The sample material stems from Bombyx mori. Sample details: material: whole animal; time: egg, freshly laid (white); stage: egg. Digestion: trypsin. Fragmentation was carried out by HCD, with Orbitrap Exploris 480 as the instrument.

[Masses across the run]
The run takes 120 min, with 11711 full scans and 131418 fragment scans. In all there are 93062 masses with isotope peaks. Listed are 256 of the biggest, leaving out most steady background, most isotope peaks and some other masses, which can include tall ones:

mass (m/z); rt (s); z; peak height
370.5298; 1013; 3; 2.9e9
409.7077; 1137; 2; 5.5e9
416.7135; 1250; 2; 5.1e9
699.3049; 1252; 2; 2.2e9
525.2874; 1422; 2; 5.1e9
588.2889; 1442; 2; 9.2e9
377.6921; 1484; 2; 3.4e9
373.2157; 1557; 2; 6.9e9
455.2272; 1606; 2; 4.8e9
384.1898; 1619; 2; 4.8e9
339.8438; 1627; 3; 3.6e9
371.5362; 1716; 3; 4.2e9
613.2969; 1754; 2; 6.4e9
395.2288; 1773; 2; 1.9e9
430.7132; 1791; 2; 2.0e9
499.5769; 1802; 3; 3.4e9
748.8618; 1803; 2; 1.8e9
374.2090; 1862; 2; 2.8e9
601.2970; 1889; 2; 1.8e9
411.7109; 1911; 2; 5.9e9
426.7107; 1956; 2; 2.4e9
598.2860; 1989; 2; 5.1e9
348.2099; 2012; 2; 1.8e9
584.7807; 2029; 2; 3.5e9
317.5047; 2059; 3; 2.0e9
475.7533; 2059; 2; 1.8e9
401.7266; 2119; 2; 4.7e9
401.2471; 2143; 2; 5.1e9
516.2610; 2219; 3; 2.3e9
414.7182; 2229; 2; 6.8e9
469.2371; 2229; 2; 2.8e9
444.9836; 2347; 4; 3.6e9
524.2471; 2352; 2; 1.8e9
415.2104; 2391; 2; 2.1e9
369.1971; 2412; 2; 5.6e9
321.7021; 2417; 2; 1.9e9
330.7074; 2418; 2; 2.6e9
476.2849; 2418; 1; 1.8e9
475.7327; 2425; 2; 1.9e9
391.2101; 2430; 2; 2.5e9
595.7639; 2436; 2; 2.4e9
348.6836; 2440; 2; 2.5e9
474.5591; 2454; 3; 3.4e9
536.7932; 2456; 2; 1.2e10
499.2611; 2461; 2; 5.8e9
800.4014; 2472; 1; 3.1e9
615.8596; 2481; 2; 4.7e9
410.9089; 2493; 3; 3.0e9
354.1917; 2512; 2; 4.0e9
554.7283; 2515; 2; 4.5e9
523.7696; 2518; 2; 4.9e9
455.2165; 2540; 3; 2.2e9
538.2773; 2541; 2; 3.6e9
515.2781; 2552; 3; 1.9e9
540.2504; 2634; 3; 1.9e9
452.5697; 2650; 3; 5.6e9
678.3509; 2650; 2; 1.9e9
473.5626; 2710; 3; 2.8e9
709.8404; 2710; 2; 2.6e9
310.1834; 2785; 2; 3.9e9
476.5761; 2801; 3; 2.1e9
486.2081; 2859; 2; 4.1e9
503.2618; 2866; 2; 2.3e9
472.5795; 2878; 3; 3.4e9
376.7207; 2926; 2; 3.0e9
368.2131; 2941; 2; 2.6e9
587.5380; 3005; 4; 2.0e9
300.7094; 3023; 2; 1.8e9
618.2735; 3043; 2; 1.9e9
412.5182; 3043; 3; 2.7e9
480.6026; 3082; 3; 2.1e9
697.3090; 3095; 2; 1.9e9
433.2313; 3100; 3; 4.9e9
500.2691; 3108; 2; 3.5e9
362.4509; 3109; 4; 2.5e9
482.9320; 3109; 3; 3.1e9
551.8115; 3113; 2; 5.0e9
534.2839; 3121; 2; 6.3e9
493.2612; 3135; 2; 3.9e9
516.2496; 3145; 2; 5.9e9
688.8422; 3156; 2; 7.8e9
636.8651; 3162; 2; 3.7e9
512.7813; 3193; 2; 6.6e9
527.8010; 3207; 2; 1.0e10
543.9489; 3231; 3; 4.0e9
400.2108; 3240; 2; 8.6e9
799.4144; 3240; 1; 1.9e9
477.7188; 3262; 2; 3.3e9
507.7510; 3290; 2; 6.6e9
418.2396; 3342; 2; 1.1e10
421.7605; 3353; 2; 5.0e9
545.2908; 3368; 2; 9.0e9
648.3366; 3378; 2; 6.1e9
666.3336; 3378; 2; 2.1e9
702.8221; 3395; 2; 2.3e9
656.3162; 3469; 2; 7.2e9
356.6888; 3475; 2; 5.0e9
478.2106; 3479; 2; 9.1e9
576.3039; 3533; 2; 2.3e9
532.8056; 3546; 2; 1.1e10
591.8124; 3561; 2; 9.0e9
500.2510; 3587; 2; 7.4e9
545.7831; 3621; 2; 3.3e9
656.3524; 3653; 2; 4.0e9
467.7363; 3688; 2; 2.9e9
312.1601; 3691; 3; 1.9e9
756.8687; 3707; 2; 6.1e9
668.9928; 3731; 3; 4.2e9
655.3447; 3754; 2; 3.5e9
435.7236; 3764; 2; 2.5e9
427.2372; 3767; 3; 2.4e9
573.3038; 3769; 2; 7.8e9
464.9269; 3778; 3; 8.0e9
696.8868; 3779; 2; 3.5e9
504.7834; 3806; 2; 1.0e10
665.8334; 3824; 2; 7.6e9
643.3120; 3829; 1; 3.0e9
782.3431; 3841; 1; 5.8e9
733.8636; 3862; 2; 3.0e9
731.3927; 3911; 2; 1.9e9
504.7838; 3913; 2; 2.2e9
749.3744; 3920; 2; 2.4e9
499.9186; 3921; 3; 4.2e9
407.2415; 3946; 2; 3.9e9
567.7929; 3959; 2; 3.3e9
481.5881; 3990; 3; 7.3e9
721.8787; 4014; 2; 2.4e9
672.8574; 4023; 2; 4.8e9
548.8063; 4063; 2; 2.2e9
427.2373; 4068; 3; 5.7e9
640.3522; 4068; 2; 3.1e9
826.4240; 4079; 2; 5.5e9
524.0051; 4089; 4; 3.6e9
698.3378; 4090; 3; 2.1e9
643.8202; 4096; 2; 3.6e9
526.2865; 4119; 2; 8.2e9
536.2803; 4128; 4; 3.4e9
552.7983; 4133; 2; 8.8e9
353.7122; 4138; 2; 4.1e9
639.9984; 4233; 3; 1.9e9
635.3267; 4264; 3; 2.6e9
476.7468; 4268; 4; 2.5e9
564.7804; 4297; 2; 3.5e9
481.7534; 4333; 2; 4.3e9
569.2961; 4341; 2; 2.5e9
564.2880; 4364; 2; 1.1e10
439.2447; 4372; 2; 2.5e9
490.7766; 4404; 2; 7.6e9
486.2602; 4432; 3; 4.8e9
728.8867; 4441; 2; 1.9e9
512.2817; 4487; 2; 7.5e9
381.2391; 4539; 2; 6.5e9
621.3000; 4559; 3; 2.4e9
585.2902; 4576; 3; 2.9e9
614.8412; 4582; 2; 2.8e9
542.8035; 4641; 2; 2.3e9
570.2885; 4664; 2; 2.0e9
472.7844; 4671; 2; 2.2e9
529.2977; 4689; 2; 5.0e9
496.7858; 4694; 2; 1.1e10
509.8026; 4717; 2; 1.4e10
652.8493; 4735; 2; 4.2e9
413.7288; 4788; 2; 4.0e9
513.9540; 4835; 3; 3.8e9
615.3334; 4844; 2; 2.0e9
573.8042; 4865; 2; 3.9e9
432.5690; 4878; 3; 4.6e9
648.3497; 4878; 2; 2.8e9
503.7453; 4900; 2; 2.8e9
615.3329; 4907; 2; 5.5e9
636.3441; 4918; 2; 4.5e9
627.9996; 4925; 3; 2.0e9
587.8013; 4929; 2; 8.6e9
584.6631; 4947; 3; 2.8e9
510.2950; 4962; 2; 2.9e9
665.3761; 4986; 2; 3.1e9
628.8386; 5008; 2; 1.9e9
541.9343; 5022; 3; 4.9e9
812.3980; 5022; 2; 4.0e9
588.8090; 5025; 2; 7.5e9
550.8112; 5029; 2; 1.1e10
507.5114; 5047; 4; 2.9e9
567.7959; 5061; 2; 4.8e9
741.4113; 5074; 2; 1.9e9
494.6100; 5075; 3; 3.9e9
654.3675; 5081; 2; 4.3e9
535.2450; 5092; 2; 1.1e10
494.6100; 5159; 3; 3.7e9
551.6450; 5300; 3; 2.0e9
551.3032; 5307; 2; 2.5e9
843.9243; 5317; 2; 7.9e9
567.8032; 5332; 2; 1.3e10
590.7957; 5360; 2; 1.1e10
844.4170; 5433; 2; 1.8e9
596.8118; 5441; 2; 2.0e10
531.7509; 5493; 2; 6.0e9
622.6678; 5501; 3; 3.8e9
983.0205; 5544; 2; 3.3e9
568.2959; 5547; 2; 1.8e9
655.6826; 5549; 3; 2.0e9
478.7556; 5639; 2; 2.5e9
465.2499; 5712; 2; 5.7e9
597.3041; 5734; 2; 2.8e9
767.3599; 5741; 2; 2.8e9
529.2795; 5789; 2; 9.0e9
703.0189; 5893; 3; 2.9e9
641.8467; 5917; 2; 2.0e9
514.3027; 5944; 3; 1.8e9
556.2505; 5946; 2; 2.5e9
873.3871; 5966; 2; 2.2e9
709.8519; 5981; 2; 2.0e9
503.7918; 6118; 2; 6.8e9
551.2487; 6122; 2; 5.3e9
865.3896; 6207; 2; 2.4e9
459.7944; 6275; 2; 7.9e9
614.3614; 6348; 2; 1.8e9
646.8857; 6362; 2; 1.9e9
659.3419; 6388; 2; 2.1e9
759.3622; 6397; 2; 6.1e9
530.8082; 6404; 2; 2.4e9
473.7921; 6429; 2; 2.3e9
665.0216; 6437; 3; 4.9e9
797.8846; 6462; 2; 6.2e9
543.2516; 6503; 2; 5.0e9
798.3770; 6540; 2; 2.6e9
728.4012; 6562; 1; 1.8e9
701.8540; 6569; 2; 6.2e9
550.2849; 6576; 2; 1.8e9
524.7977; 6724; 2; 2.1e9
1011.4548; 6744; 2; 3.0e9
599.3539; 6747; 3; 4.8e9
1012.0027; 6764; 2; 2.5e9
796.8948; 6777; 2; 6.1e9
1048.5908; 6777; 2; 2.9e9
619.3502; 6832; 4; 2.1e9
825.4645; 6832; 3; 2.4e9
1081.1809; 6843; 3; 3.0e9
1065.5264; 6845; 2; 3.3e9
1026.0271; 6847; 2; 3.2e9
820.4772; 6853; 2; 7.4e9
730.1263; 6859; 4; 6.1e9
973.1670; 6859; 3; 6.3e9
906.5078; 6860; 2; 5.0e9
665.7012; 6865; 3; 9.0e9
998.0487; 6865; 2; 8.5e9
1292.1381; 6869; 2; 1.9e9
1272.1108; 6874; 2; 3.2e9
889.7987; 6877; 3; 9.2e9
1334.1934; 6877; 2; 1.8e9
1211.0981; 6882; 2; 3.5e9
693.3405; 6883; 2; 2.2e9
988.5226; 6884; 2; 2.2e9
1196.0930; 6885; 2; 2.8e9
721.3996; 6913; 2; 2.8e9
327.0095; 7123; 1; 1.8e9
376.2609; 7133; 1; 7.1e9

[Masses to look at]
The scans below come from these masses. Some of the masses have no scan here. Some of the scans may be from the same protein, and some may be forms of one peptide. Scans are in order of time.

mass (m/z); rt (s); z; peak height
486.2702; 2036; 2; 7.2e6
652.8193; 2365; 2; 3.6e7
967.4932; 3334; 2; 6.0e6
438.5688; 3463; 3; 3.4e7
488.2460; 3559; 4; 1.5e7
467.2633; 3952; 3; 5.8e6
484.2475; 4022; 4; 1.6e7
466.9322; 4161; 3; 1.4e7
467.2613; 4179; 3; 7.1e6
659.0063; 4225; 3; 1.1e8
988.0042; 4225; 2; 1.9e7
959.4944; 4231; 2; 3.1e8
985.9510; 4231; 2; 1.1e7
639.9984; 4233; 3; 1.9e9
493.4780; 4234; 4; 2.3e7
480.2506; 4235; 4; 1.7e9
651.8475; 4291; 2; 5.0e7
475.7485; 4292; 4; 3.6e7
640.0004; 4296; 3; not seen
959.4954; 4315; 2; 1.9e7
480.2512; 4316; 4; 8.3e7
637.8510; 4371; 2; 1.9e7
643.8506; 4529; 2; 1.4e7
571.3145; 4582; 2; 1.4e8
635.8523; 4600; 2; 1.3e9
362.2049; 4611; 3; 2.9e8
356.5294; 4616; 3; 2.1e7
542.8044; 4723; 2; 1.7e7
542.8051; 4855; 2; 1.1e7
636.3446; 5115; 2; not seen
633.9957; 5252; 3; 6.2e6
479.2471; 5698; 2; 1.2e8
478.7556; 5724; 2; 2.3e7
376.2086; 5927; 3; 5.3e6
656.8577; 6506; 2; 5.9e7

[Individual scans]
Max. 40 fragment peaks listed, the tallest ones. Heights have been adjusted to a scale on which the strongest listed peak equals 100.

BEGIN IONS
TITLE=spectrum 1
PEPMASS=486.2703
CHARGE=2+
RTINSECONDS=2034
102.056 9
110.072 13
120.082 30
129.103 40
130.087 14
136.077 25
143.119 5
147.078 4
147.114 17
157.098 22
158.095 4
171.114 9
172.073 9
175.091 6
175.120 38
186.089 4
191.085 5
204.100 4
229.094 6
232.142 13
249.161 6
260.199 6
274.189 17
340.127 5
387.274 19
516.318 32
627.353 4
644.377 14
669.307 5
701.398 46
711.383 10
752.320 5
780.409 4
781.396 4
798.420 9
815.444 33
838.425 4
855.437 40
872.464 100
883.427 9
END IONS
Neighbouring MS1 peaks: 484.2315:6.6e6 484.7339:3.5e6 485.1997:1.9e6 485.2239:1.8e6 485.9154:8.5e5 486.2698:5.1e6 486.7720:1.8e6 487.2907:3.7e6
Possible sequences:
#1 VGNGQEIVR | 0.99
Labelled peaks: 102.06 immonium E, 129.10 a2, 157.10 b2, 158.10 y1-NH3, 172.07 GN internal, 175.12 y1, 186.09 GQ internal, 229.09 GNG internal, 274.19 y2, 387.27 y3, 516.32 y4, 627.35 y5-NH3, 644.38 y5, 701.40 y6, 798.42 y7-NH3, 815.44 y7, 855.44 y8-NH3, 872.46 y8

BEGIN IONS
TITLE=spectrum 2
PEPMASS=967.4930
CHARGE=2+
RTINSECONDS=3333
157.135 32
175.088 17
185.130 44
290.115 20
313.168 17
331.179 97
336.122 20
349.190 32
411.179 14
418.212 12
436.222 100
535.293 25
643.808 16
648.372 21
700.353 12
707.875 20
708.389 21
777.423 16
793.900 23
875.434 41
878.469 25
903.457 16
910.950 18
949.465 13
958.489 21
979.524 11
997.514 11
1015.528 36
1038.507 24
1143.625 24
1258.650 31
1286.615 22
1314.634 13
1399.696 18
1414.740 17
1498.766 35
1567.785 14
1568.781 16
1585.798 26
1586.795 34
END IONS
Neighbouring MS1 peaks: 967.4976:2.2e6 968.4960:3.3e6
Possible sequences:
#1 IAYGDGVDKHTELVSW(ox)K | 0.75
#2 anything else | 0.25
Labelled peaks: 157.14 a2, 185.13 b2, 290.12 SW(ox) internal, 331.18 y2-H2O, 336.12 YGD internal, 349.19 y2, 418.21 y3-H2O, 436.22 y3, 535.29 y4, 643.81 b12++, 648.37 y5, 700.35 b13++, 707.88 y12++, 777.42 y6, 793.90 y14++, 875.43 y15++, 878.47 y7, 910.95 y16++, 958.49 precursor-H2O++, 997.51 y8-H2O, 1015.53 y8, 1038.51 b10-H2O, 1143.63 y9, 1258.65 y10, 1286.62 b12, 1399.70 b13, 1414.74 y12, 1498.77 b14, 1567.79 b15-H2O, 1568.78 b15-NH3, 1585.80 b15, 1586.80 y14

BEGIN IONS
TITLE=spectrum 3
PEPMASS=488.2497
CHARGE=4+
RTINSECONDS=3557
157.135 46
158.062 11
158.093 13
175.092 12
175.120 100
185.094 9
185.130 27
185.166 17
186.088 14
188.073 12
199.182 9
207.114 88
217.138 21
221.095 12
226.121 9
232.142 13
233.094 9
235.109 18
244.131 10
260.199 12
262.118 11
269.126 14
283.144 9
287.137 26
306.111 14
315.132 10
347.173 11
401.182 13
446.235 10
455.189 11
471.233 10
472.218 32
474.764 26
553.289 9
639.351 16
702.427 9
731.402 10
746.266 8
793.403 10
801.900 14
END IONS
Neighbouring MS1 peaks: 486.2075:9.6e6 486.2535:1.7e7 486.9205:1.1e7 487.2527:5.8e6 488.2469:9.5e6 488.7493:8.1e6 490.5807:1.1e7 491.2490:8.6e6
Possible sequences: unidentified

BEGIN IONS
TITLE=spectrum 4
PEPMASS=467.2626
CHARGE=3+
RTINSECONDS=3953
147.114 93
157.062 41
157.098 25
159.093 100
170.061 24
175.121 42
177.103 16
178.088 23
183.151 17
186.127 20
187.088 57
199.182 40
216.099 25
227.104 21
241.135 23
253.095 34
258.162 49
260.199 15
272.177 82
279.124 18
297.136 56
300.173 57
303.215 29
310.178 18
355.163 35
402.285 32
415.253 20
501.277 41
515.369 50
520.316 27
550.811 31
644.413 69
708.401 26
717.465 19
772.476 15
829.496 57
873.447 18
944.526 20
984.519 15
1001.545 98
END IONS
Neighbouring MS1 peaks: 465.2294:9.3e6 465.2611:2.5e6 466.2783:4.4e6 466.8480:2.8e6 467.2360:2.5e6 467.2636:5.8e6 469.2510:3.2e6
Possible sequences:
#1 LWVGN(deam)GQEIVRK | 0.98
Labelled peaks: 147.11 y1, 157.10 VG internal, 159.09 immonium W, 272.18 a2, 300.17 b2, 303.22 y2, 402.29 y3, 415.25 y7++, 501.28 y9++, 515.37 y4, 550.81 y10++, 644.41 y5, 772.48 y6, 829.50 y7, 944.53 y8, 984.52 y9-NH3, 1001.55 y9

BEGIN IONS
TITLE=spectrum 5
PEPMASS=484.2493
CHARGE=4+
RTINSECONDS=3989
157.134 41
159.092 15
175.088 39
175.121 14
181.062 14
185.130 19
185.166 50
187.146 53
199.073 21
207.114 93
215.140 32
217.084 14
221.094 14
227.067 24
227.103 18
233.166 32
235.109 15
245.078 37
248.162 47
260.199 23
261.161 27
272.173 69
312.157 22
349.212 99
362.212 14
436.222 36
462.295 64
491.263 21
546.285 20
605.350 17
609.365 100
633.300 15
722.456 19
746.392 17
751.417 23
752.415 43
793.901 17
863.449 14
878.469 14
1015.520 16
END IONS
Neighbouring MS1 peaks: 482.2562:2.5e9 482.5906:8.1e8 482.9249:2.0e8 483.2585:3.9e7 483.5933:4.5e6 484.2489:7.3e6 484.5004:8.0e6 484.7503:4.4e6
Possible sequences:
#1 IAYGDGVDKHTELVSW(ox)K | 0.40
#2 anything else | 0.60
Labelled peaks: 157.13 a2, 159.09 immonium W, 185.13 b2, 436.22 y3, 793.90 y14++, 878.47 y7, 1015.52 y8

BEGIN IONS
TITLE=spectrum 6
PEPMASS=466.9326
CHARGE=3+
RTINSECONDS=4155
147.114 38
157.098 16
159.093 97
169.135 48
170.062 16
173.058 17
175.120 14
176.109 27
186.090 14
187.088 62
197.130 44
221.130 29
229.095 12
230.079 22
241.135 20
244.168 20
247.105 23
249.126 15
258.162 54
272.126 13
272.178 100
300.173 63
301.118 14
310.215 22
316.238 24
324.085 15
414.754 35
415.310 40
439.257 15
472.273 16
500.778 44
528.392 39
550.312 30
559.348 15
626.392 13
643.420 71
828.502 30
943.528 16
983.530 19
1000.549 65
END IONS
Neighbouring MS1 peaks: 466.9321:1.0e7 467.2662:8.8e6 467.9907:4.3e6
Compared with scan 4, this peptide measures about 0.99 Da lighter. Recurring here: scan 4's b2 and y1. Moved by the same mass, divided by the ion's charge: scan 4's y8 to 943.53, y9 to 1000.55, y9++ to 500.78, y10++ to 550.31.
Possible sequences:
#1 LWVGNGQEIVRK | 0.90
Labelled peaks: 147.11 y1, 159.09 immonium W, 272.18 a2, 300.17 b2, 500.78 y9++, 550.31 y10++, 626.39 y5-H2O, 943.53 y8, 983.53 y9-NH3, 1000.55 y9

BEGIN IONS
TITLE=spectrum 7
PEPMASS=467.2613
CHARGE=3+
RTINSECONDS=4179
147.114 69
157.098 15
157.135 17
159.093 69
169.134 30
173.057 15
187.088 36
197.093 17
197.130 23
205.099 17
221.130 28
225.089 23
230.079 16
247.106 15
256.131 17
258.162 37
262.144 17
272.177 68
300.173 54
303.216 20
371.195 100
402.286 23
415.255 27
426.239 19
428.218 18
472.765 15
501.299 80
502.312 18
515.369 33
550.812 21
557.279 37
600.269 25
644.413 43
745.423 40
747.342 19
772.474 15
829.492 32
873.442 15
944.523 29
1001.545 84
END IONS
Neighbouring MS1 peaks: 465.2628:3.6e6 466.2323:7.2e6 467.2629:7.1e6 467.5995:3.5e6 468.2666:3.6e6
Same precursor as scan 4, but 4 min later. The peaks in common include scan 4's y4, y5, y6, y7, y7++, y8, y9 and y10++.
Possible sequences:
#1 LWVGN(deam)GQEIVRK | 0.90
Labelled peaks: 147.11 y1, 157.10 VG internal, 159.09 immonium W, 173.06 GN(deam) internal, 230.08 GN(deam)G internal, 272.18 a2, 300.17 b2, 303.22 y2, 371.20 QEI internal, 402.29 y3, 415.26 y7++, 428.22 GQEI internal, 472.77 y8++, 515.37 y4, 550.81 y10++, 644.41 y5, 772.47 y6, 829.49 y7, 944.52 y8, 1001.55 y9

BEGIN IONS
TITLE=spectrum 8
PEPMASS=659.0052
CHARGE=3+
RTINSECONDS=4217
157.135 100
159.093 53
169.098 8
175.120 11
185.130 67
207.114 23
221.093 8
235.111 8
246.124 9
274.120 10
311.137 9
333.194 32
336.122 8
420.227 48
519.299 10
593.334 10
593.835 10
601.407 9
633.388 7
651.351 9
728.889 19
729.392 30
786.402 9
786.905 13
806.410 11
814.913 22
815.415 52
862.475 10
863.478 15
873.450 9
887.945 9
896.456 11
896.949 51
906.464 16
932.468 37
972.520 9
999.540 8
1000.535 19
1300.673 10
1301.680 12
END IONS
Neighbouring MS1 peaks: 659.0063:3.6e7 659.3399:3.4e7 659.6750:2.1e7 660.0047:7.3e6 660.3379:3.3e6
Possible sequences:
#1 IAYGDGVDK(cam)HTELVSWK | 0.30
#2 anything else | 0.70
Labelled peaks: 157.14 a2, 159.09 immonium W, 185.13 b2, 207.11 AY-CO internal, 221.09 YG internal, 235.11 AY internal, 246.12 SW-CO internal, 274.12 SW internal, 333.19 y2, 336.12 YGD internal, 420.23 y3, 519.30 y4, 862.48 y7, 999.54 y8

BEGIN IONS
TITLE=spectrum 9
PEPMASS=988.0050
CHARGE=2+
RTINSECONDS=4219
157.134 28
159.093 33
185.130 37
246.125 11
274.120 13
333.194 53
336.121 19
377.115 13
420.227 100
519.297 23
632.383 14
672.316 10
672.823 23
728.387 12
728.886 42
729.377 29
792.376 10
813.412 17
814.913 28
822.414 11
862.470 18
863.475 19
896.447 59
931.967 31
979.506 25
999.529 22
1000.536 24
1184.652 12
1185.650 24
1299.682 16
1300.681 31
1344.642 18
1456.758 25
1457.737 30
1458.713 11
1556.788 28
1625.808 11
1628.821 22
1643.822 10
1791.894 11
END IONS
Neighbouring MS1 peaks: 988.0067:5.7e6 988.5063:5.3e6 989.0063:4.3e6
Possible sequences:
#1 IAYGDGVDK(cam)HTELVSWK | 0.75
#2 anything else | 0.25
Labelled peaks: 157.13 a2, 159.09 immonium W, 185.13 b2, 246.13 SW-CO internal, 274.12 SW internal, 333.19 y2, 336.12 YGD internal, 420.23 y3, 519.30 y4, 632.38 y5, 672.32 b12++, 728.39 y12++, 862.47 y7, 863.48 y7 M+1, 979.51 precursor-NH3++, 999.53 y8, 1000.54 y8 M+1, 1184.65 y9, 1299.68 y10, 1625.81 b15-NH3

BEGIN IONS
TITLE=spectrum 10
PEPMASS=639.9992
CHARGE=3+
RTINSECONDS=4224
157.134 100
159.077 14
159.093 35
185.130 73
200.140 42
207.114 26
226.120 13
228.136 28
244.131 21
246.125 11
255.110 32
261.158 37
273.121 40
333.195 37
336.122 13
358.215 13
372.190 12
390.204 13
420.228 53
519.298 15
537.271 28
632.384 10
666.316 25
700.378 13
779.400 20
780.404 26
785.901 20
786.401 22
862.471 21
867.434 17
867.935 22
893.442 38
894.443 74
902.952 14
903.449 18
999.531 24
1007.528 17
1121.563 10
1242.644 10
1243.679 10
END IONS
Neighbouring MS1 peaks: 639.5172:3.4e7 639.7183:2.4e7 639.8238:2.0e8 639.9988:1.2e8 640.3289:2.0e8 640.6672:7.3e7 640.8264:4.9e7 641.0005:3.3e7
Possible sequences:
#1 IAYGDGVDKHTELVSWK | 0.99
Labelled peaks: 157.13 a2, 159.09 immonium W, 185.13 b2, 244.13 DK internal, 333.20 y2, 336.12 YGD internal, 420.23 y3, 519.30 y4, 632.38 y5, 785.90 y14++, 786.40 y14++ M+1, 862.47 y7, 867.43 y15++, 867.94 y15++ M+1, 894.44 y16-NH3++, 902.95 y16++, 903.45 y16++ M+1, 999.53 y8, 1242.64 y10
Probable co-eluting peptide: GTNINLEFENK/2 at m/z 639.82, with 159.08 b2, 261.16 y2, 273.12 b3, 537.27 y4, 666.32 y5, 779.40 y6, 893.44 y7

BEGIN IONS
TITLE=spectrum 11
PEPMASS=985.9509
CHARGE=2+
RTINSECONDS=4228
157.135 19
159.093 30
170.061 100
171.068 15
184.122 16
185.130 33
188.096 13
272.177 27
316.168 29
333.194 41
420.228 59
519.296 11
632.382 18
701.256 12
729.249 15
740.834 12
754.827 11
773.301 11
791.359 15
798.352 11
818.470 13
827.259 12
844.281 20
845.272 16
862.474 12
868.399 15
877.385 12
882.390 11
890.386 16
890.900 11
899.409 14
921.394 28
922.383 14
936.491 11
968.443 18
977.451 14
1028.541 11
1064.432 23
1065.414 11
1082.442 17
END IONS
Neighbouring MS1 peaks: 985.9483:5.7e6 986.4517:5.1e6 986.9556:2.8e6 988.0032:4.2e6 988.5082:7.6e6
Compared with scan 10, this peptide measures about 52.91 Da heavier. Recurring here: scan 10's b2, y2, y3, y4, y5 and y7.
Possible sequences:
#1 IAYGDGVDKHTELVSWK with an iron(III) ion in place of three protons (+52.911 Da); the site is not settled | 0.90
Labelled peaks: 157.14 a2, 159.09 immonium W, 185.13 b2, 316.17 y2-NH3, 333.19 y2, 420.23 y3, 519.30 y4, 632.38 y5, 701.26 a7, 729.25 b7, 844.28 b8, 862.47 y7

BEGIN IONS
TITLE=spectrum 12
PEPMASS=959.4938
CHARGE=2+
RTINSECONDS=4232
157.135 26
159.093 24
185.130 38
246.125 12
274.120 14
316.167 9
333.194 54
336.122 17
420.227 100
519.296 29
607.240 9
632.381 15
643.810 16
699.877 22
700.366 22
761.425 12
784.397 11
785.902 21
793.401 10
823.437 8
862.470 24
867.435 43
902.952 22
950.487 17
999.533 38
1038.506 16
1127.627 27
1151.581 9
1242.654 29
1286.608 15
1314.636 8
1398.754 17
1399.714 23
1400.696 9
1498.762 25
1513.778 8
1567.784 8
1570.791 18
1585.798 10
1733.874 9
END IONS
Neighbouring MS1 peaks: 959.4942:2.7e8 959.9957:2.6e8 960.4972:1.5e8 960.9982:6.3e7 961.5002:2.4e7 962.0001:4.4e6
The same neutral mass as scan 10, in a different charge state and at about the same time. Shared peaks include scan 10's y4, y5, y7, y8, y10, y14++, y15++ and y16++.
Possible sequences:
#1 IAYGDGVDKHTELVSWK | 0.99
Labelled peaks: 157.14 a2, 159.09 immonium W, 185.13 b2, 246.13 SW-CO internal, 274.12 SW internal, 316.17 y2-NH3, 333.19 y2, 336.12 YGD internal, 420.23 y3, 519.30 y4, 632.38 y5, 643.81 b12++, 699.88 y12++, 761.43 y6, 784.40 b15-H2O++, 785.90 y14++, 793.40 b15++, 862.47 y7, 867.44 y15++, 902.95 y16++, 950.49 precursor-H2O++, 999.53 y8, 1038.51 b10-H2O, 1127.63 y9, 1242.65 y10, 1286.61 b12, 1398.75 y12, 1498.76 b14, 1513.78 y13, 1567.78 b15-H2O, 1570.79 y14, 1585.80 b15, 1733.87 y15

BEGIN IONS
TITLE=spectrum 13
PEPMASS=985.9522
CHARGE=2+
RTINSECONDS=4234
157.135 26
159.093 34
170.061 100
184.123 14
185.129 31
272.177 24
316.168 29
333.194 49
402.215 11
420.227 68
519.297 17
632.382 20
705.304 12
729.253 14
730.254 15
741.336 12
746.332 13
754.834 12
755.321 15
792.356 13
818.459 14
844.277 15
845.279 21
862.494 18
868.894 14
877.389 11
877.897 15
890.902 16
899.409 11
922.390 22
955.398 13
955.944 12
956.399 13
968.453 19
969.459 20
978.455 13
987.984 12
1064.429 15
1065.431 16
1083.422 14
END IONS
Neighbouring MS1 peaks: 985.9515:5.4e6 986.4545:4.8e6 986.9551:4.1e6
Possible sequences:
#1 IAYGDGVDKHTELVSWK with an iron(III) ion in place of three protons (+52.911 Da) (unlocalised) | 0.40
#2 anything else | 0.60
Labelled peaks: 157.14 a2, 159.09 immonium W, 185.13 b2, 316.17 y2-NH3, 333.19 y2, 402.22 y3-H2O, 420.23 y3, 519.30 y4, 632.38 y5, 729.25 b7, 844.28 b8

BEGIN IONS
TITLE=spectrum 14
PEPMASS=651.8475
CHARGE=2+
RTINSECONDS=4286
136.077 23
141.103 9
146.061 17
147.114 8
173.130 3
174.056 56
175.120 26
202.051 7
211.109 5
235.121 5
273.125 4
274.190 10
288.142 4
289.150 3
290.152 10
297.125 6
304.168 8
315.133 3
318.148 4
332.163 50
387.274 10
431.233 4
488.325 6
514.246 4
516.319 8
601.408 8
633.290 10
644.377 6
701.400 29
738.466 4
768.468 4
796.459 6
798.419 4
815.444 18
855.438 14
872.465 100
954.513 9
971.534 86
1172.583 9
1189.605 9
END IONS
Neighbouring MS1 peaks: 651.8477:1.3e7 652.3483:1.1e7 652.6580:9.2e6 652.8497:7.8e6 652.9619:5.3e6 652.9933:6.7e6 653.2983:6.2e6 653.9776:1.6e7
Against scan 1, this peptide measures about 331.15 Da heavier. Shared peaks include that scan's y1, y2, y3, y4, y5, y6, y7 and y8.
Possible sequences:
#1 LW(diox)VGNGQEIVR | 0.90
Labelled peaks: 175.12 y1, 274.19 y2, 290.15 W(diox)V-CO internal, 304.17 a2, 315.13 GQE internal, 318.15 W(diox)V internal, 332.16 b2, 387.27 y3, 431.23 b3, 516.32 y4, 644.38 y5, 701.40 y6, 798.42 y7-NH3, 815.44 y7, 855.44 y8-NH3, 872.47 y8, 954.51 y9-NH3, 971.53 y9, 1172.58 y10-NH3, 1189.61 y10

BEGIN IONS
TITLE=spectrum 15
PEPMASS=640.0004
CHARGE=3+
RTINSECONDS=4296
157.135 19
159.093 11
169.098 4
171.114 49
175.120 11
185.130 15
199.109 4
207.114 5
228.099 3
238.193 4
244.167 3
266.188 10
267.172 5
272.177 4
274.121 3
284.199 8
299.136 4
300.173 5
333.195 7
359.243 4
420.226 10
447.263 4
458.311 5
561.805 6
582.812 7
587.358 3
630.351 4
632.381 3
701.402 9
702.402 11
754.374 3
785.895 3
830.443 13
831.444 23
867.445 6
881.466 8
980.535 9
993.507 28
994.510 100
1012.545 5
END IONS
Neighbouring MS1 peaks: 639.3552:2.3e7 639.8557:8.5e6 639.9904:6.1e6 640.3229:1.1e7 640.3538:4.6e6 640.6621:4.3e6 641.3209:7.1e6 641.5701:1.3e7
The same precursor as scan 10. Shared peaks include scan 10's b2, y2, y3, y5 and y14++.
Possible sequences:
#1 IAYGDGVDKHTELVSWK | 0.90
Labelled peaks: 157.14 a2, 159.09 immonium W, 185.13 b2, 333.20 y2, 420.23 y3, 632.38 y5, 785.90 y14++

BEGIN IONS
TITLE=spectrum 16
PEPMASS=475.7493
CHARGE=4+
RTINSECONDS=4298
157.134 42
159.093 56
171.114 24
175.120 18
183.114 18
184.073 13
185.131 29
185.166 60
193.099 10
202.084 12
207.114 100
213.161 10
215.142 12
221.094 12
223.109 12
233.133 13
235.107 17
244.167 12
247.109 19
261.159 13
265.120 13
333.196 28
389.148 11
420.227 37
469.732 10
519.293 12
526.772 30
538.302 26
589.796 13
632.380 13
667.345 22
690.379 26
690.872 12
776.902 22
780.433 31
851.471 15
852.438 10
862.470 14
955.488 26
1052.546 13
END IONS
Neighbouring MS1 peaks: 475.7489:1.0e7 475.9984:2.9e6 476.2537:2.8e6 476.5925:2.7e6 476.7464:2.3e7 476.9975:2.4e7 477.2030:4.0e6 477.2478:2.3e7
Compared with scan 12, the neutral mass is about 18.00 Da lighter. Recurring here: scan 12's b2, y2, y3, y4, y5 and y7. Shifted by that mass, divided by the ion's charge: scan 12's y12++ to 690.87, y14++ to 776.90.
Possible sequences:
#1 IAYGDGVD(-h2o)KHTELVSWK | 0.75
#2 IAYGD(-h2o)GVDKHTELVSWK | 0.05
#3 anything else | 0.20
Labelled peaks (first sequence): 157.13 a2, 159.09 immonium W, 185.13 b2, 333.20 y2, 420.23 y3, 519.29 y4, 632.38 y5, 690.87 y12++, 776.90 y14++, 862.47 y7

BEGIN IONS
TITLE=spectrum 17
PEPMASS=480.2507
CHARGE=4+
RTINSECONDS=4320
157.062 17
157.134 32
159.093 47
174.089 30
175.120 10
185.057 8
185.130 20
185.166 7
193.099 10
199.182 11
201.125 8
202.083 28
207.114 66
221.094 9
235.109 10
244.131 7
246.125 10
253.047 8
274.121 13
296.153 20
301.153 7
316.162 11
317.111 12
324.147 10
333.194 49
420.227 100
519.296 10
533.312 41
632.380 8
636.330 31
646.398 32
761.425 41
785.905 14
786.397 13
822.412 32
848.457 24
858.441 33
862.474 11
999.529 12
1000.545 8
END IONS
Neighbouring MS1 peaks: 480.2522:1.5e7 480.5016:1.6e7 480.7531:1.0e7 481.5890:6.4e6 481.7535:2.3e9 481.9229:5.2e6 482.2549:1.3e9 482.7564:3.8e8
The same neutral mass as scan 12, in a different charge state. Recurring here: that scan's y2, y3, y4, y5, y6, y7, y8 and y14++.
Possible sequences:
#1 IAYGDGVDKHTELVSWK | 0.99
Labelled peaks: 157.13 a2, 159.09 immonium W, 185.13 b2, 193.10 YG-CO internal, 207.11 AY-CO internal, 221.09 YG internal, 235.11 AY internal, 244.13 DK internal, 246.13 SW-CO internal, 274.12 SW internal, 333.19 y2, 420.23 y3, 519.30 y4, 632.38 y5, 761.43 y6, 785.91 y14++, 862.47 y7, 999.53 y8

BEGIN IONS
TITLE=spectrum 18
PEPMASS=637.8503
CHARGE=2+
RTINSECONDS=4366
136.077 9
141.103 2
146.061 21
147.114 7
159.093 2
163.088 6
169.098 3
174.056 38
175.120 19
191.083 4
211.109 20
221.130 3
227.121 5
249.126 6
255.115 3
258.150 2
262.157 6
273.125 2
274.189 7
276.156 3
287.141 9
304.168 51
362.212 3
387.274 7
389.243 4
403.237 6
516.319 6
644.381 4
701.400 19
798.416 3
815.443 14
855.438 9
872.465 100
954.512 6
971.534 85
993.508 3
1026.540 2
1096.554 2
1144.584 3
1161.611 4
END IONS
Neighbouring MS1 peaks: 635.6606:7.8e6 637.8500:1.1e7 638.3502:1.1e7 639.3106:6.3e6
Against scan 14, this peptide measures about 27.99 Da lighter. Shared peaks include scan 14's y2, y3, y4, y5, y6, y7, y8 and y9. Moved by the same mass: that scan's b2 to 304.17, b3 to 403.24, y10 to 1161.61.
Possible sequences:
#1 LW(kyn)VGNGQEIVR | 0.90
Labelled peaks: 159.09 immonium W, 175.12 y1, 274.19 y2, 304.17 b2, 387.27 y3, 403.24 b3, 516.32 y4, 644.38 y5, 701.40 y6, 798.42 y7-NH3, 815.44 y7, 855.44 y8-NH3, 872.47 y8, 954.51 y9-NH3, 971.53 y9, 1144.58 y10-NH3, 1161.61 y10

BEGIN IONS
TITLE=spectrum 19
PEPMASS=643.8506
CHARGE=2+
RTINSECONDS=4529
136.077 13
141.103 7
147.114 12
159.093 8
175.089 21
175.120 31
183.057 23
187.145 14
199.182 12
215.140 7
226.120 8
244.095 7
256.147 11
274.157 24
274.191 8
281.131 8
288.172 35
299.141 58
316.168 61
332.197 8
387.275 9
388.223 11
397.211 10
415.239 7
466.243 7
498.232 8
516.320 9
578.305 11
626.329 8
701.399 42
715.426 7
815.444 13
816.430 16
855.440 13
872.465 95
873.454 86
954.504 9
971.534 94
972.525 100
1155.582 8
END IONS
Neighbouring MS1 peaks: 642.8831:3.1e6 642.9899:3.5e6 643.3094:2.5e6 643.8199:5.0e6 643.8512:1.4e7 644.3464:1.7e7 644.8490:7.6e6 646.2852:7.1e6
Compared with scan 18, this peptide measures about 12.00 Da heavier. Shared peaks include scan 18's y1, y2, y3, y4, y6, y7, y8 and y9. Moved by the same mass: that scan's b2 to 316.17, b3 to 415.24.
Possible sequences:
#1 LW(ox)VGNGQEIVR | 0.75
#2 anything else | 0.25
Labelled peaks: 159.09 immonium W, 175.12 y1, 274.19 y2, 288.17 a2, 316.17 b2, 387.28 y3, 415.24 b3, 516.32 y4, 578.31 y10-H2O++, 701.40 y6, 815.44 y7, 855.44 y8-NH3, 872.47 y8, 954.50 y9-NH3, 971.53 y9

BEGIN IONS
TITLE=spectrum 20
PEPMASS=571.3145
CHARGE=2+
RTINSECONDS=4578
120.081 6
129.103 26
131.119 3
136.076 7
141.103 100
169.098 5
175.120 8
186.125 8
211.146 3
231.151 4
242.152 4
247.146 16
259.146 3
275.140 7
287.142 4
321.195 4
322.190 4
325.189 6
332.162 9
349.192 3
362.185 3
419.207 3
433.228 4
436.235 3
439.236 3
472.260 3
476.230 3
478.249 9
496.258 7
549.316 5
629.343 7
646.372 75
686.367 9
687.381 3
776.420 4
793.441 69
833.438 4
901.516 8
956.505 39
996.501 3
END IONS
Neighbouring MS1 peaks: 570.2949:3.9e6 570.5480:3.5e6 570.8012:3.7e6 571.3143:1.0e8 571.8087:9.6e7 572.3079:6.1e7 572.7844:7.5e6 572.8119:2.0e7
Possible sequences:
#1 K(cam)YFPLNFR | 0.60
#2 (cam)-KYFPLNFR | 0.30
Labelled peaks (first sequence): 120.08 immonium F, 136.08 immonium Y, 175.12 y1, 211.15 PL internal, 321.20 a2, 322.19 y2, 325.19 PLN internal, 332.16 b2-NH3, 349.19 b2, 419.21 y3-NH3, 436.24 y3, 472.26 FPLN internal, 478.25 b3-H2O, 496.26 b3, 549.32 y4, 629.34 y5-NH3, 646.37 y5, 776.42 y6-NH3, 793.44 y6, 956.51 y7

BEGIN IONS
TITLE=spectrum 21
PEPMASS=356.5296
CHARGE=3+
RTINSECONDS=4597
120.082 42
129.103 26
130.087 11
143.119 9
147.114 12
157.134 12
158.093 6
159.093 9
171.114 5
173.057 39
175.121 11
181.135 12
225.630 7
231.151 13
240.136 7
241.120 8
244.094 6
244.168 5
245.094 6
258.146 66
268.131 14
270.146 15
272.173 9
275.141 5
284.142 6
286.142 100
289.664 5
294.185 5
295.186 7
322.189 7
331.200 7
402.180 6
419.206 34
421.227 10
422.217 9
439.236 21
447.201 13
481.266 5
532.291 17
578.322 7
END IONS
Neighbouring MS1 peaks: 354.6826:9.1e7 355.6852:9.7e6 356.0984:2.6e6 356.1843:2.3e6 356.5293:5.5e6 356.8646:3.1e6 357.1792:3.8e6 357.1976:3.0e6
Possible sequences:
#1 KYFPLN(-nh3)FR | 0.75
#2 anything else | 0.25
Labelled peaks: 120.08 immonium F, 158.09 y1-NH3, 175.12 y1, 275.14 b2-NH3, 322.19 y2, 402.18 y3-NH3, 419.21 y3, 421.23 b3-H2O, 439.24 b3, 532.29 y4

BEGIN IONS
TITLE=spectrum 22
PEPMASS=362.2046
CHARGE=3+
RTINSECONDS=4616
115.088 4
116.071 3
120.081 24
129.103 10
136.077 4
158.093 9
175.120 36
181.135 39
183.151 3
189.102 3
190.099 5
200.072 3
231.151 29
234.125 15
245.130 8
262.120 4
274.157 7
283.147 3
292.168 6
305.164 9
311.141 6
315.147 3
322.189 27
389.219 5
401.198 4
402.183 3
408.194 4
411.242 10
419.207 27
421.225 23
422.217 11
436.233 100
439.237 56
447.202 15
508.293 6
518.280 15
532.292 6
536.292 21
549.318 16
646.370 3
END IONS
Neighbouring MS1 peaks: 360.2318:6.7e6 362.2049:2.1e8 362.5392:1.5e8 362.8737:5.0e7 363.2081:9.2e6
Possible sequences:
#1 KYFPLNFR | 0.99
Labelled peaks: 120.08 immonium F, 136.08 immonium Y, 158.09 y1-NH3, 175.12 y1, 234.13 NF-CO internal, 245.13 FP internal, 262.12 NF internal, 274.16 b2-H2O, 283.15 YF-CO internal, 292.17 b2, 305.16 y2-NH3, 311.14 YF internal, 322.19 y2, 408.19 YFP internal, 411.24 a3, 419.21 y3-NH3, 421.23 b3-H2O, 436.23 y3, 439.24 b3, 508.29 a4, 518.28 b4-H2O, 532.29 y4-NH3, 536.29 b4, 549.32 y4, 646.37 y5

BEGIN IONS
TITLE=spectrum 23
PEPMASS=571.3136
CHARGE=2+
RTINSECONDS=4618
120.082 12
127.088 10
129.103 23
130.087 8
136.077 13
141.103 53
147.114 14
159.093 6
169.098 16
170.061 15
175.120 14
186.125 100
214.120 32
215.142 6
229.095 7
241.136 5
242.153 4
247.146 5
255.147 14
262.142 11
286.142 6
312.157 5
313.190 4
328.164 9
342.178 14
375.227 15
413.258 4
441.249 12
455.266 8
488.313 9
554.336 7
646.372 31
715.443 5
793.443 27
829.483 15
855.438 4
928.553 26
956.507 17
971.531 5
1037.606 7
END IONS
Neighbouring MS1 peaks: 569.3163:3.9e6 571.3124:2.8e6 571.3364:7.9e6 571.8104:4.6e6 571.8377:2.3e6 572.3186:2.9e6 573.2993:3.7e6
Possible sequences:
#1 K(cam)YFPLNFR | 0.85
#2 (cam)-KYFPLNFR | 0.05
Labelled peaks (first sequence): 120.08 immonium F, 136.08 immonium Y, 175.12 y1, 646.37 y5, 793.44 y6, 956.51 y7

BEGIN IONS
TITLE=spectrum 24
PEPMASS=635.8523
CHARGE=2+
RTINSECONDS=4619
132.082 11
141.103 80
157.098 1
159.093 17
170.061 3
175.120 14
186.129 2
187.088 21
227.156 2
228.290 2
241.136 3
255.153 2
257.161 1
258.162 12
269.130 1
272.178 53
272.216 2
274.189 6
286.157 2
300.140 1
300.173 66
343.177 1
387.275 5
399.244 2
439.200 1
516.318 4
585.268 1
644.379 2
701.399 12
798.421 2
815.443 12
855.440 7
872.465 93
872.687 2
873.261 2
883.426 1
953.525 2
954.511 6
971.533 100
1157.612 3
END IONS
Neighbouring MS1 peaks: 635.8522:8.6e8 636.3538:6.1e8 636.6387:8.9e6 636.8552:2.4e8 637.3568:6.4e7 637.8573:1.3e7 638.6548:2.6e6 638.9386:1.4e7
Relative to scan 18, this peptide measures about 4.00 Da lighter. Recurring here: that scan's y2, y3, y4, y5, y6, y7, y8 and y9. Moved by the same mass: scan 18's b2 to 300.17, b3 to 399.24, y10 to 1157.61.
Possible sequences:
#1 LWVGNGQEIVR | 0.99
Labelled peaks: 157.10 VG internal, 159.09 immonium W, 175.12 y1, 257.16 y2-NH3, 258.16 WV-CO internal, 272.18 a2, 274.19 y2, 286.16 WV internal, 300.17 b2, 343.18 WVG internal, 387.28 y3, 399.24 b3, 516.32 y4, 644.38 y5, 701.40 y6, 798.42 y7-NH3, 815.44 y7, 855.44 y8-NH3, 872.47 y8, 953.53 y9-H2O, 954.51 y9-NH3, 971.53 y9, 1157.61 y10

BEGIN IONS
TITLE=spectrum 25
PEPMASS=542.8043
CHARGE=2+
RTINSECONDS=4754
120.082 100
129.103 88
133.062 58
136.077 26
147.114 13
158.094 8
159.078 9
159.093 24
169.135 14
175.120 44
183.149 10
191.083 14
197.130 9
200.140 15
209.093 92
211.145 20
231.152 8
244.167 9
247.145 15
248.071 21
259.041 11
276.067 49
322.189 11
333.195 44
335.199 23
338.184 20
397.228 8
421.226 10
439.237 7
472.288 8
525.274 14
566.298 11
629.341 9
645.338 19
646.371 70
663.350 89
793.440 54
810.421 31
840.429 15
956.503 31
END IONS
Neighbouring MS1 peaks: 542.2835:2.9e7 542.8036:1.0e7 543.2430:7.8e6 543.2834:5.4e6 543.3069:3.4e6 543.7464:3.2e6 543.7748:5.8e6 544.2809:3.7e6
Same neutral mass as scan 22, in a different charge state, but 2 min later. Recurring here: that scan's b3, y1, y2 and y5.
Possible sequences:
#1 KYFPLNFR | 0.99
Labelled peaks: 120.08 immonium F, 136.08 immonium Y, 158.09 y1-NH3, 175.12 y1, 322.19 y2, 397.23 y6++, 421.23 b3-H2O, 439.24 b3, 629.34 y5-NH3, 646.37 y5, 793.44 y6, 956.50 y7

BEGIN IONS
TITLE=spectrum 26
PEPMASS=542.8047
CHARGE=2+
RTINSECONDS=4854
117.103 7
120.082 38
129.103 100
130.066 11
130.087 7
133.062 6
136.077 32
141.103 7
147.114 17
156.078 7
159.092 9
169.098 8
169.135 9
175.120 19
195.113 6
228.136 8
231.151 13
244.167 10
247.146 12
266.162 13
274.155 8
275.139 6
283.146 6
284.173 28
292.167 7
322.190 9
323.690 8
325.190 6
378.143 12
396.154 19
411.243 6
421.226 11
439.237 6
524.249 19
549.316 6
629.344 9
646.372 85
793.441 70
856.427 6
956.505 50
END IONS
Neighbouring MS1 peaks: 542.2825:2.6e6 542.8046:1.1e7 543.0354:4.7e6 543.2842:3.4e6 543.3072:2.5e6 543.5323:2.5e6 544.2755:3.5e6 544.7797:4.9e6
The same precursor as scan 25, but 2 min later. Recurring here: that scan's b3, y1, y2, y5, y6 and y7.
Possible sequences:
#1 KYFPLNFR | 0.99
Labelled peaks: 120.08 immonium F, 136.08 immonium Y, 175.12 y1, 228.14 LN internal, 274.16 b2-H2O, 275.14 b2-NH3, 292.17 b2, 322.19 y2, 323.69 y5++, 325.19 b5++, 411.24 a3, 421.23 b3-H2O, 439.24 b3, 549.32 y4, 629.34 y5-NH3, 646.37 y5, 793.44 y6, 956.51 y7

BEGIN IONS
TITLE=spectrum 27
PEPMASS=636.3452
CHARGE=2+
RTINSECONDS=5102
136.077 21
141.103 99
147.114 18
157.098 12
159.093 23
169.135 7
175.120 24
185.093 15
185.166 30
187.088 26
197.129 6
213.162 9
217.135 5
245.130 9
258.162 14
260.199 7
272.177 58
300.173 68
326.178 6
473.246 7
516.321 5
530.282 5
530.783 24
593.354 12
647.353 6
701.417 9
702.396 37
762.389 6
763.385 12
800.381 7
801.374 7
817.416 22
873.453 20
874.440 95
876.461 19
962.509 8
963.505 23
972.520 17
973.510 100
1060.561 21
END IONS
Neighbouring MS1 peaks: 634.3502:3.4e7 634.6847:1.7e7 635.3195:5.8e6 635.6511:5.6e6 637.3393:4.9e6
Possible sequences:
#1 LWVGNGQ(deam)EIVR | 0.40
#2 LWVGN(deam)GQEIVR | 0.35
#3 anything else | 0.25
Labelled peaks (first sequence): 159.09 immonium W, 175.12 y1, 272.18 a2, 300.17 b2, 516.32 y4, 873.45 y8, 972.52 y9

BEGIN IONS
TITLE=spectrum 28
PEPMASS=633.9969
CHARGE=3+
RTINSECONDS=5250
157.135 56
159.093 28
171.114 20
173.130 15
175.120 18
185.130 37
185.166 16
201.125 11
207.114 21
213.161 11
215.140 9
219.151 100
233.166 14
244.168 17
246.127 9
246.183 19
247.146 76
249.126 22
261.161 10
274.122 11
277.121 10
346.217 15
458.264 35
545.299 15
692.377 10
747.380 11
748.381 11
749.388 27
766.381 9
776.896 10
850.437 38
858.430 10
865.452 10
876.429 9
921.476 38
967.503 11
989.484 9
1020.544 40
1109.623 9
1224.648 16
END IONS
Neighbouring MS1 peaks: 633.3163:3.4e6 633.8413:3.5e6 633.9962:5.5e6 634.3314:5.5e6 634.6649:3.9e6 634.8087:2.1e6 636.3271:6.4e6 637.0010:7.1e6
Possible sequences:
#1 IAYGDGVDKHT(-h2o)ELVSWK | 0.10
#2 IAYGDGVDKHTELVS(-h2o)WK | 0.10
#3 IAYGDGVDKHTE(-h2o)LVSWK | 0.05
#4 anything else | 0.75
Labelled peaks (first sequence): 157.14 a2, 159.09 immonium W, 185.13 b2, 748.38 y13++, 776.90 y14++, 858.43 y15++, 1109.62 y9, 1224.65 y10

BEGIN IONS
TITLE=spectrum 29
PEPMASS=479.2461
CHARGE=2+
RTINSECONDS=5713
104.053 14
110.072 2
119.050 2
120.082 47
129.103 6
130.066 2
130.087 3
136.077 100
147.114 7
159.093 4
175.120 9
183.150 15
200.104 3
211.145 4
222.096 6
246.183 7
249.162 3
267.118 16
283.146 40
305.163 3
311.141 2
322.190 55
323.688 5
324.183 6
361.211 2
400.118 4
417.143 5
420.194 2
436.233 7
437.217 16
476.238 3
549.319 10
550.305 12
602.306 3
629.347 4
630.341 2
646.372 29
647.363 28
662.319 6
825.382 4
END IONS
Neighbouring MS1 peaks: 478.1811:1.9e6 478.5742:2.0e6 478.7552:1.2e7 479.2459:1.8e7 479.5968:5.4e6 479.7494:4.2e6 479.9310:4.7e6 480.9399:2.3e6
Possible sequences:
#1 YFPLN(deam)FR | 0.99
Labelled peaks: 120.08 immonium F, 136.08 immonium Y, 175.12 y1, 183.15 PL-CO internal, 211.15 PL internal, 283.15 a2, 305.16 y2-NH3, 311.14 b2, 322.19 y2, 324.18 y5++, 420.19 y3-NH3, 437.22 y3, 550.31 y4

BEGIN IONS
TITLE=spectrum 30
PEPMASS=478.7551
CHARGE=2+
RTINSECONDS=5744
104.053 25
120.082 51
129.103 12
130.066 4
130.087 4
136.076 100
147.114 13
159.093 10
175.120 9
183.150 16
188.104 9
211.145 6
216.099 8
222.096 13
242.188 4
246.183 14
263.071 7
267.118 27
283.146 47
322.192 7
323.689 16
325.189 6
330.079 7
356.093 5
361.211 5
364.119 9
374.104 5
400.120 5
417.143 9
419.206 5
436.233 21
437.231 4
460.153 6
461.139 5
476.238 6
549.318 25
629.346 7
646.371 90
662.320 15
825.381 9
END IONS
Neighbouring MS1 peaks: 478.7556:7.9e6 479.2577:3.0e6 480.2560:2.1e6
Against scan 29, this peptide measures about 0.98 Da lighter. The peaks in common include scan 29's y1 and y2. Moved by the same mass, divided by the ion's charge: that scan's y3 to 436.23, y4 to 549.32, y5++ to 323.69.
Possible sequences:
#1 YFPLNFR | 0.99
Labelled peaks: 120.08 immonium F, 136.08 immonium Y, 175.12 y1, 183.15 PL-CO internal, 211.15 PL internal, 283.15 a2, 322.19 y2, 323.69 y5++, 325.19 PLN internal, 419.21 y3-NH3, 436.23 y3, 549.32 y4, 629.35 y5-NH3, 646.37 y5

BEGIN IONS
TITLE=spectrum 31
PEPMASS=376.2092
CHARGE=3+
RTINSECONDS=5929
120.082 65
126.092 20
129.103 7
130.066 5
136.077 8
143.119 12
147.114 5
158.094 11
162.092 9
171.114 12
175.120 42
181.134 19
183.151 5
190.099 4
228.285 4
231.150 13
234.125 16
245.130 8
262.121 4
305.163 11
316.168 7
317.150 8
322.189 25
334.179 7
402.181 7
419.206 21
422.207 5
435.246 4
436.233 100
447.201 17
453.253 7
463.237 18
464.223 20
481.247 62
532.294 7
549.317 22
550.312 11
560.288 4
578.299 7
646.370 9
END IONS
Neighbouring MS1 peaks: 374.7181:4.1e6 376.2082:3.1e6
Relative to scan 26, this peptide measures about 42.01 Da heavier. The peaks in common include scan 26's y1, y2, y4 and y5. Shifted by that mass: that scan's b2 to 334.18, b3 to 481.25.
Possible sequences:
#1 (ac)-KYFPLNFR | 0.90
Labelled peaks: 120.08 immonium F, 136.08 immonium Y, 143.12 a1, 158.09 y1-NH3, 171.11 b1, 175.12 y1, 234.13 NF-CO internal, 245.13 FP internal, 262.12 NF internal, 305.16 y2-NH3, 316.17 b2-H2O, 317.15 b2-NH3, 322.19 y2, 334.18 b2, 419.21 y3-NH3, 436.23 y3, 453.25 a3, 463.24 b3-H2O, 464.22 b3-NH3, 481.25 b3, 532.29 y4-NH3, 549.32 y4, 560.29 b4-H2O, 578.30 b4, 646.37 y5

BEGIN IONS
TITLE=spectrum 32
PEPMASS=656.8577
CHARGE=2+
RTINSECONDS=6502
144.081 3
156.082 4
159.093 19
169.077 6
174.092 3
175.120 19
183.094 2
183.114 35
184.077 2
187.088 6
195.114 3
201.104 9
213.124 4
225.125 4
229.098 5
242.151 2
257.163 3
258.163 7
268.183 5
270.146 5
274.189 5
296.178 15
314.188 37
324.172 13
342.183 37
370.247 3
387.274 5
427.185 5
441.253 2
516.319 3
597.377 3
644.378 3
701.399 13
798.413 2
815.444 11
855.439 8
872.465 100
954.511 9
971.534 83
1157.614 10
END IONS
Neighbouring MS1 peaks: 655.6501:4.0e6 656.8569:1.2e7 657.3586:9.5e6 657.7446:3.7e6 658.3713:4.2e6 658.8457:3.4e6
Relative to scan 24, this peptide measures about 42.01 Da heavier. The peaks in common include that scan's y3, y4, y5, y6, y7, y8, y9 and y10. Moved by the same mass: that scan's b2 to 342.18, b3 to 441.25.
Possible sequences:
#1 (ac)-LWVGNGQEIVR | 0.85
#2 anything else | 0.15
Labelled peaks: 159.09 immonium W, 175.12 y1, 257.16 y2-NH3, 274.19 y2, 314.19 a2, 324.17 b2-H2O, 342.18 b2, 370.25 y3-NH3, 387.27 y3, 441.25 b3, 516.32 y4, 644.38 y5, 701.40 y6, 798.41 y7-NH3, 815.44 y7, 855.44 y8-NH3, 872.47 y8, 954.51 y9-NH3, 971.53 y9, 1157.61 y10

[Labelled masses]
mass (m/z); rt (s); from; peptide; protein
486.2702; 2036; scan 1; VGNGQEIVR; Low molecular mass lipoprotein PBMHPC-23 (P09338)
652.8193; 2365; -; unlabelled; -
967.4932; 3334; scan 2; IAYGDGVDKHTELVSW(ox)K (uncertain); Low molecular mass lipoprotein PBMHPC-23 (P09338), if the peptide is right
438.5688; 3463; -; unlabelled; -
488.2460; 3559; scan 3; unlabelled; -
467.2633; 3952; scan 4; LWVGN(deam)GQEIVRK; Low molecular mass lipoprotein PBMHPC-23 (P09338)
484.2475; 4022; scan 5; IAYGDGVDKHTELVSW(ox)K (only a guess); Low molecular mass lipoprotein PBMHPC-23 (P09338), if the peptide is right
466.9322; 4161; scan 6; LWVGNGQEIVRK; Low molecular mass lipoprotein PBMHPC-23 (P09338)
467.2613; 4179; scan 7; LWVGN(deam)GQEIVRK; Low molecular mass lipoprotein PBMHPC-23 (P09338)
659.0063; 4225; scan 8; IAYGDGVDK(cam)HTELVSWK (only a guess); Low molecular mass lipoprotein PBMHPC-23 (P09338), if the peptide is right
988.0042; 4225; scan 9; IAYGDGVDK(cam)HTELVSWK (uncertain); Low molecular mass lipoprotein PBMHPC-23 (P09338), if the peptide is right
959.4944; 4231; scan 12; IAYGDGVDKHTELVSWK; Low molecular mass lipoprotein PBMHPC-23 (P09338)
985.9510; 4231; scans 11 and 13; IAYGDGVDKHTELVSWK plus an iron(III) ion in place of three protons (+52.911 Da), site not determined; Low molecular mass lipoprotein PBMHPC-23 (P09338)
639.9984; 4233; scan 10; IAYGDGVDKHTELVSWK; Low molecular mass lipoprotein PBMHPC-23 (P09338)
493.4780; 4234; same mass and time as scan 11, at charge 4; IAYGDGVDKHTELVSWK with an iron(III) ion in place of three protons (+52.911 Da) (unlocalised); Low molecular mass lipoprotein PBMHPC-23 (P09338)
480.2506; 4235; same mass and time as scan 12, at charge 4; IAYGDGVDKHTELVSWK; Low molecular mass lipoprotein PBMHPC-23 (P09338)
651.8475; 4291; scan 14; LW(diox)VGNGQEIVR; Low molecular mass lipoprotein PBMHPC-23 (P09338)
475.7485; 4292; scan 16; IAYGDGVD(-h2o)KHTELVSWK (uncertain); Low molecular mass lipoprotein PBMHPC-23 (P09338), if the peptide is right
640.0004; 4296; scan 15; IAYGDGVDKHTELVSWK; Low molecular mass lipoprotein PBMHPC-23 (P09338)
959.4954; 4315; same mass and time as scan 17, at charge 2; IAYGDGVDKHTELVSWK; Low molecular mass lipoprotein PBMHPC-23 (P09338)
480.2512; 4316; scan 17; IAYGDGVDKHTELVSWK; Low molecular mass lipoprotein PBMHPC-23 (P09338)
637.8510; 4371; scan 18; LW(kyn)VGNGQEIVR; Low molecular mass lipoprotein PBMHPC-23 (P09338)
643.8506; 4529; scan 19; LW(ox)VGNGQEIVR (uncertain); Low molecular mass lipoprotein PBMHPC-23 (P09338), if the peptide is right
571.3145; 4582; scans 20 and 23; K(cam)YFPLNFR (site uncertain); Low molecular mass lipoprotein PBMHPC-23 (P09338)
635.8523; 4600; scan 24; LWVGNGQEIVR; Low molecular mass lipoprotein PBMHPC-23 (P09338)
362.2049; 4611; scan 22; KYFPLNFR; Low molecular mass lipoprotein PBMHPC-23 (P09338)
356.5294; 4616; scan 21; KYFPLN(-nh3)FR (uncertain); Low molecular mass lipoprotein PBMHPC-23 (P09338), if the peptide is right
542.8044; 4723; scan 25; KYFPLNFR; Low molecular mass lipoprotein PBMHPC-23 (P09338)
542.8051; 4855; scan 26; KYFPLNFR; Low molecular mass lipoprotein PBMHPC-23 (P09338)
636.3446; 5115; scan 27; LWVGNGQ(deam)EIVR (only a guess); Low molecular mass lipoprotein PBMHPC-23 (P09338), if the peptide is right
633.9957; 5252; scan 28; IAYGDGVDKHT(-h2o)ELVSWK (only a guess); Low molecular mass lipoprotein PBMHPC-23 (P09338), if the peptide is right
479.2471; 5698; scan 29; YFPLN(deam)FR; Low molecular mass lipoprotein PBMHPC-23 (P09338)
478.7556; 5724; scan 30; YFPLNFR; Low molecular mass lipoprotein PBMHPC-23 (P09338)
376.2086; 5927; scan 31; (ac)-KYFPLNFR; Low molecular mass lipoprotein PBMHPC-23 (P09338)
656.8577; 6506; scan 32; (ac)-LWVGNGQEIVR; Low molecular mass lipoprotein PBMHPC-23 (P09338)

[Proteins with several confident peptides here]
- Scans 1, 4, 6, 7, 10, 11, 12, 14, 15, 17, 18, 20, 22, 23, 24, 25, 26, 29, 30, 31 and 32: 6 peptides of Low molecular mass lipoprotein PBMHPC-23 (P09338). These scans cover residues 87-105 and 137-153 of its 264 residues. Scans 2, 5, 8, 9, 13, 16, 19, 21, 27 and 28 may belong here too.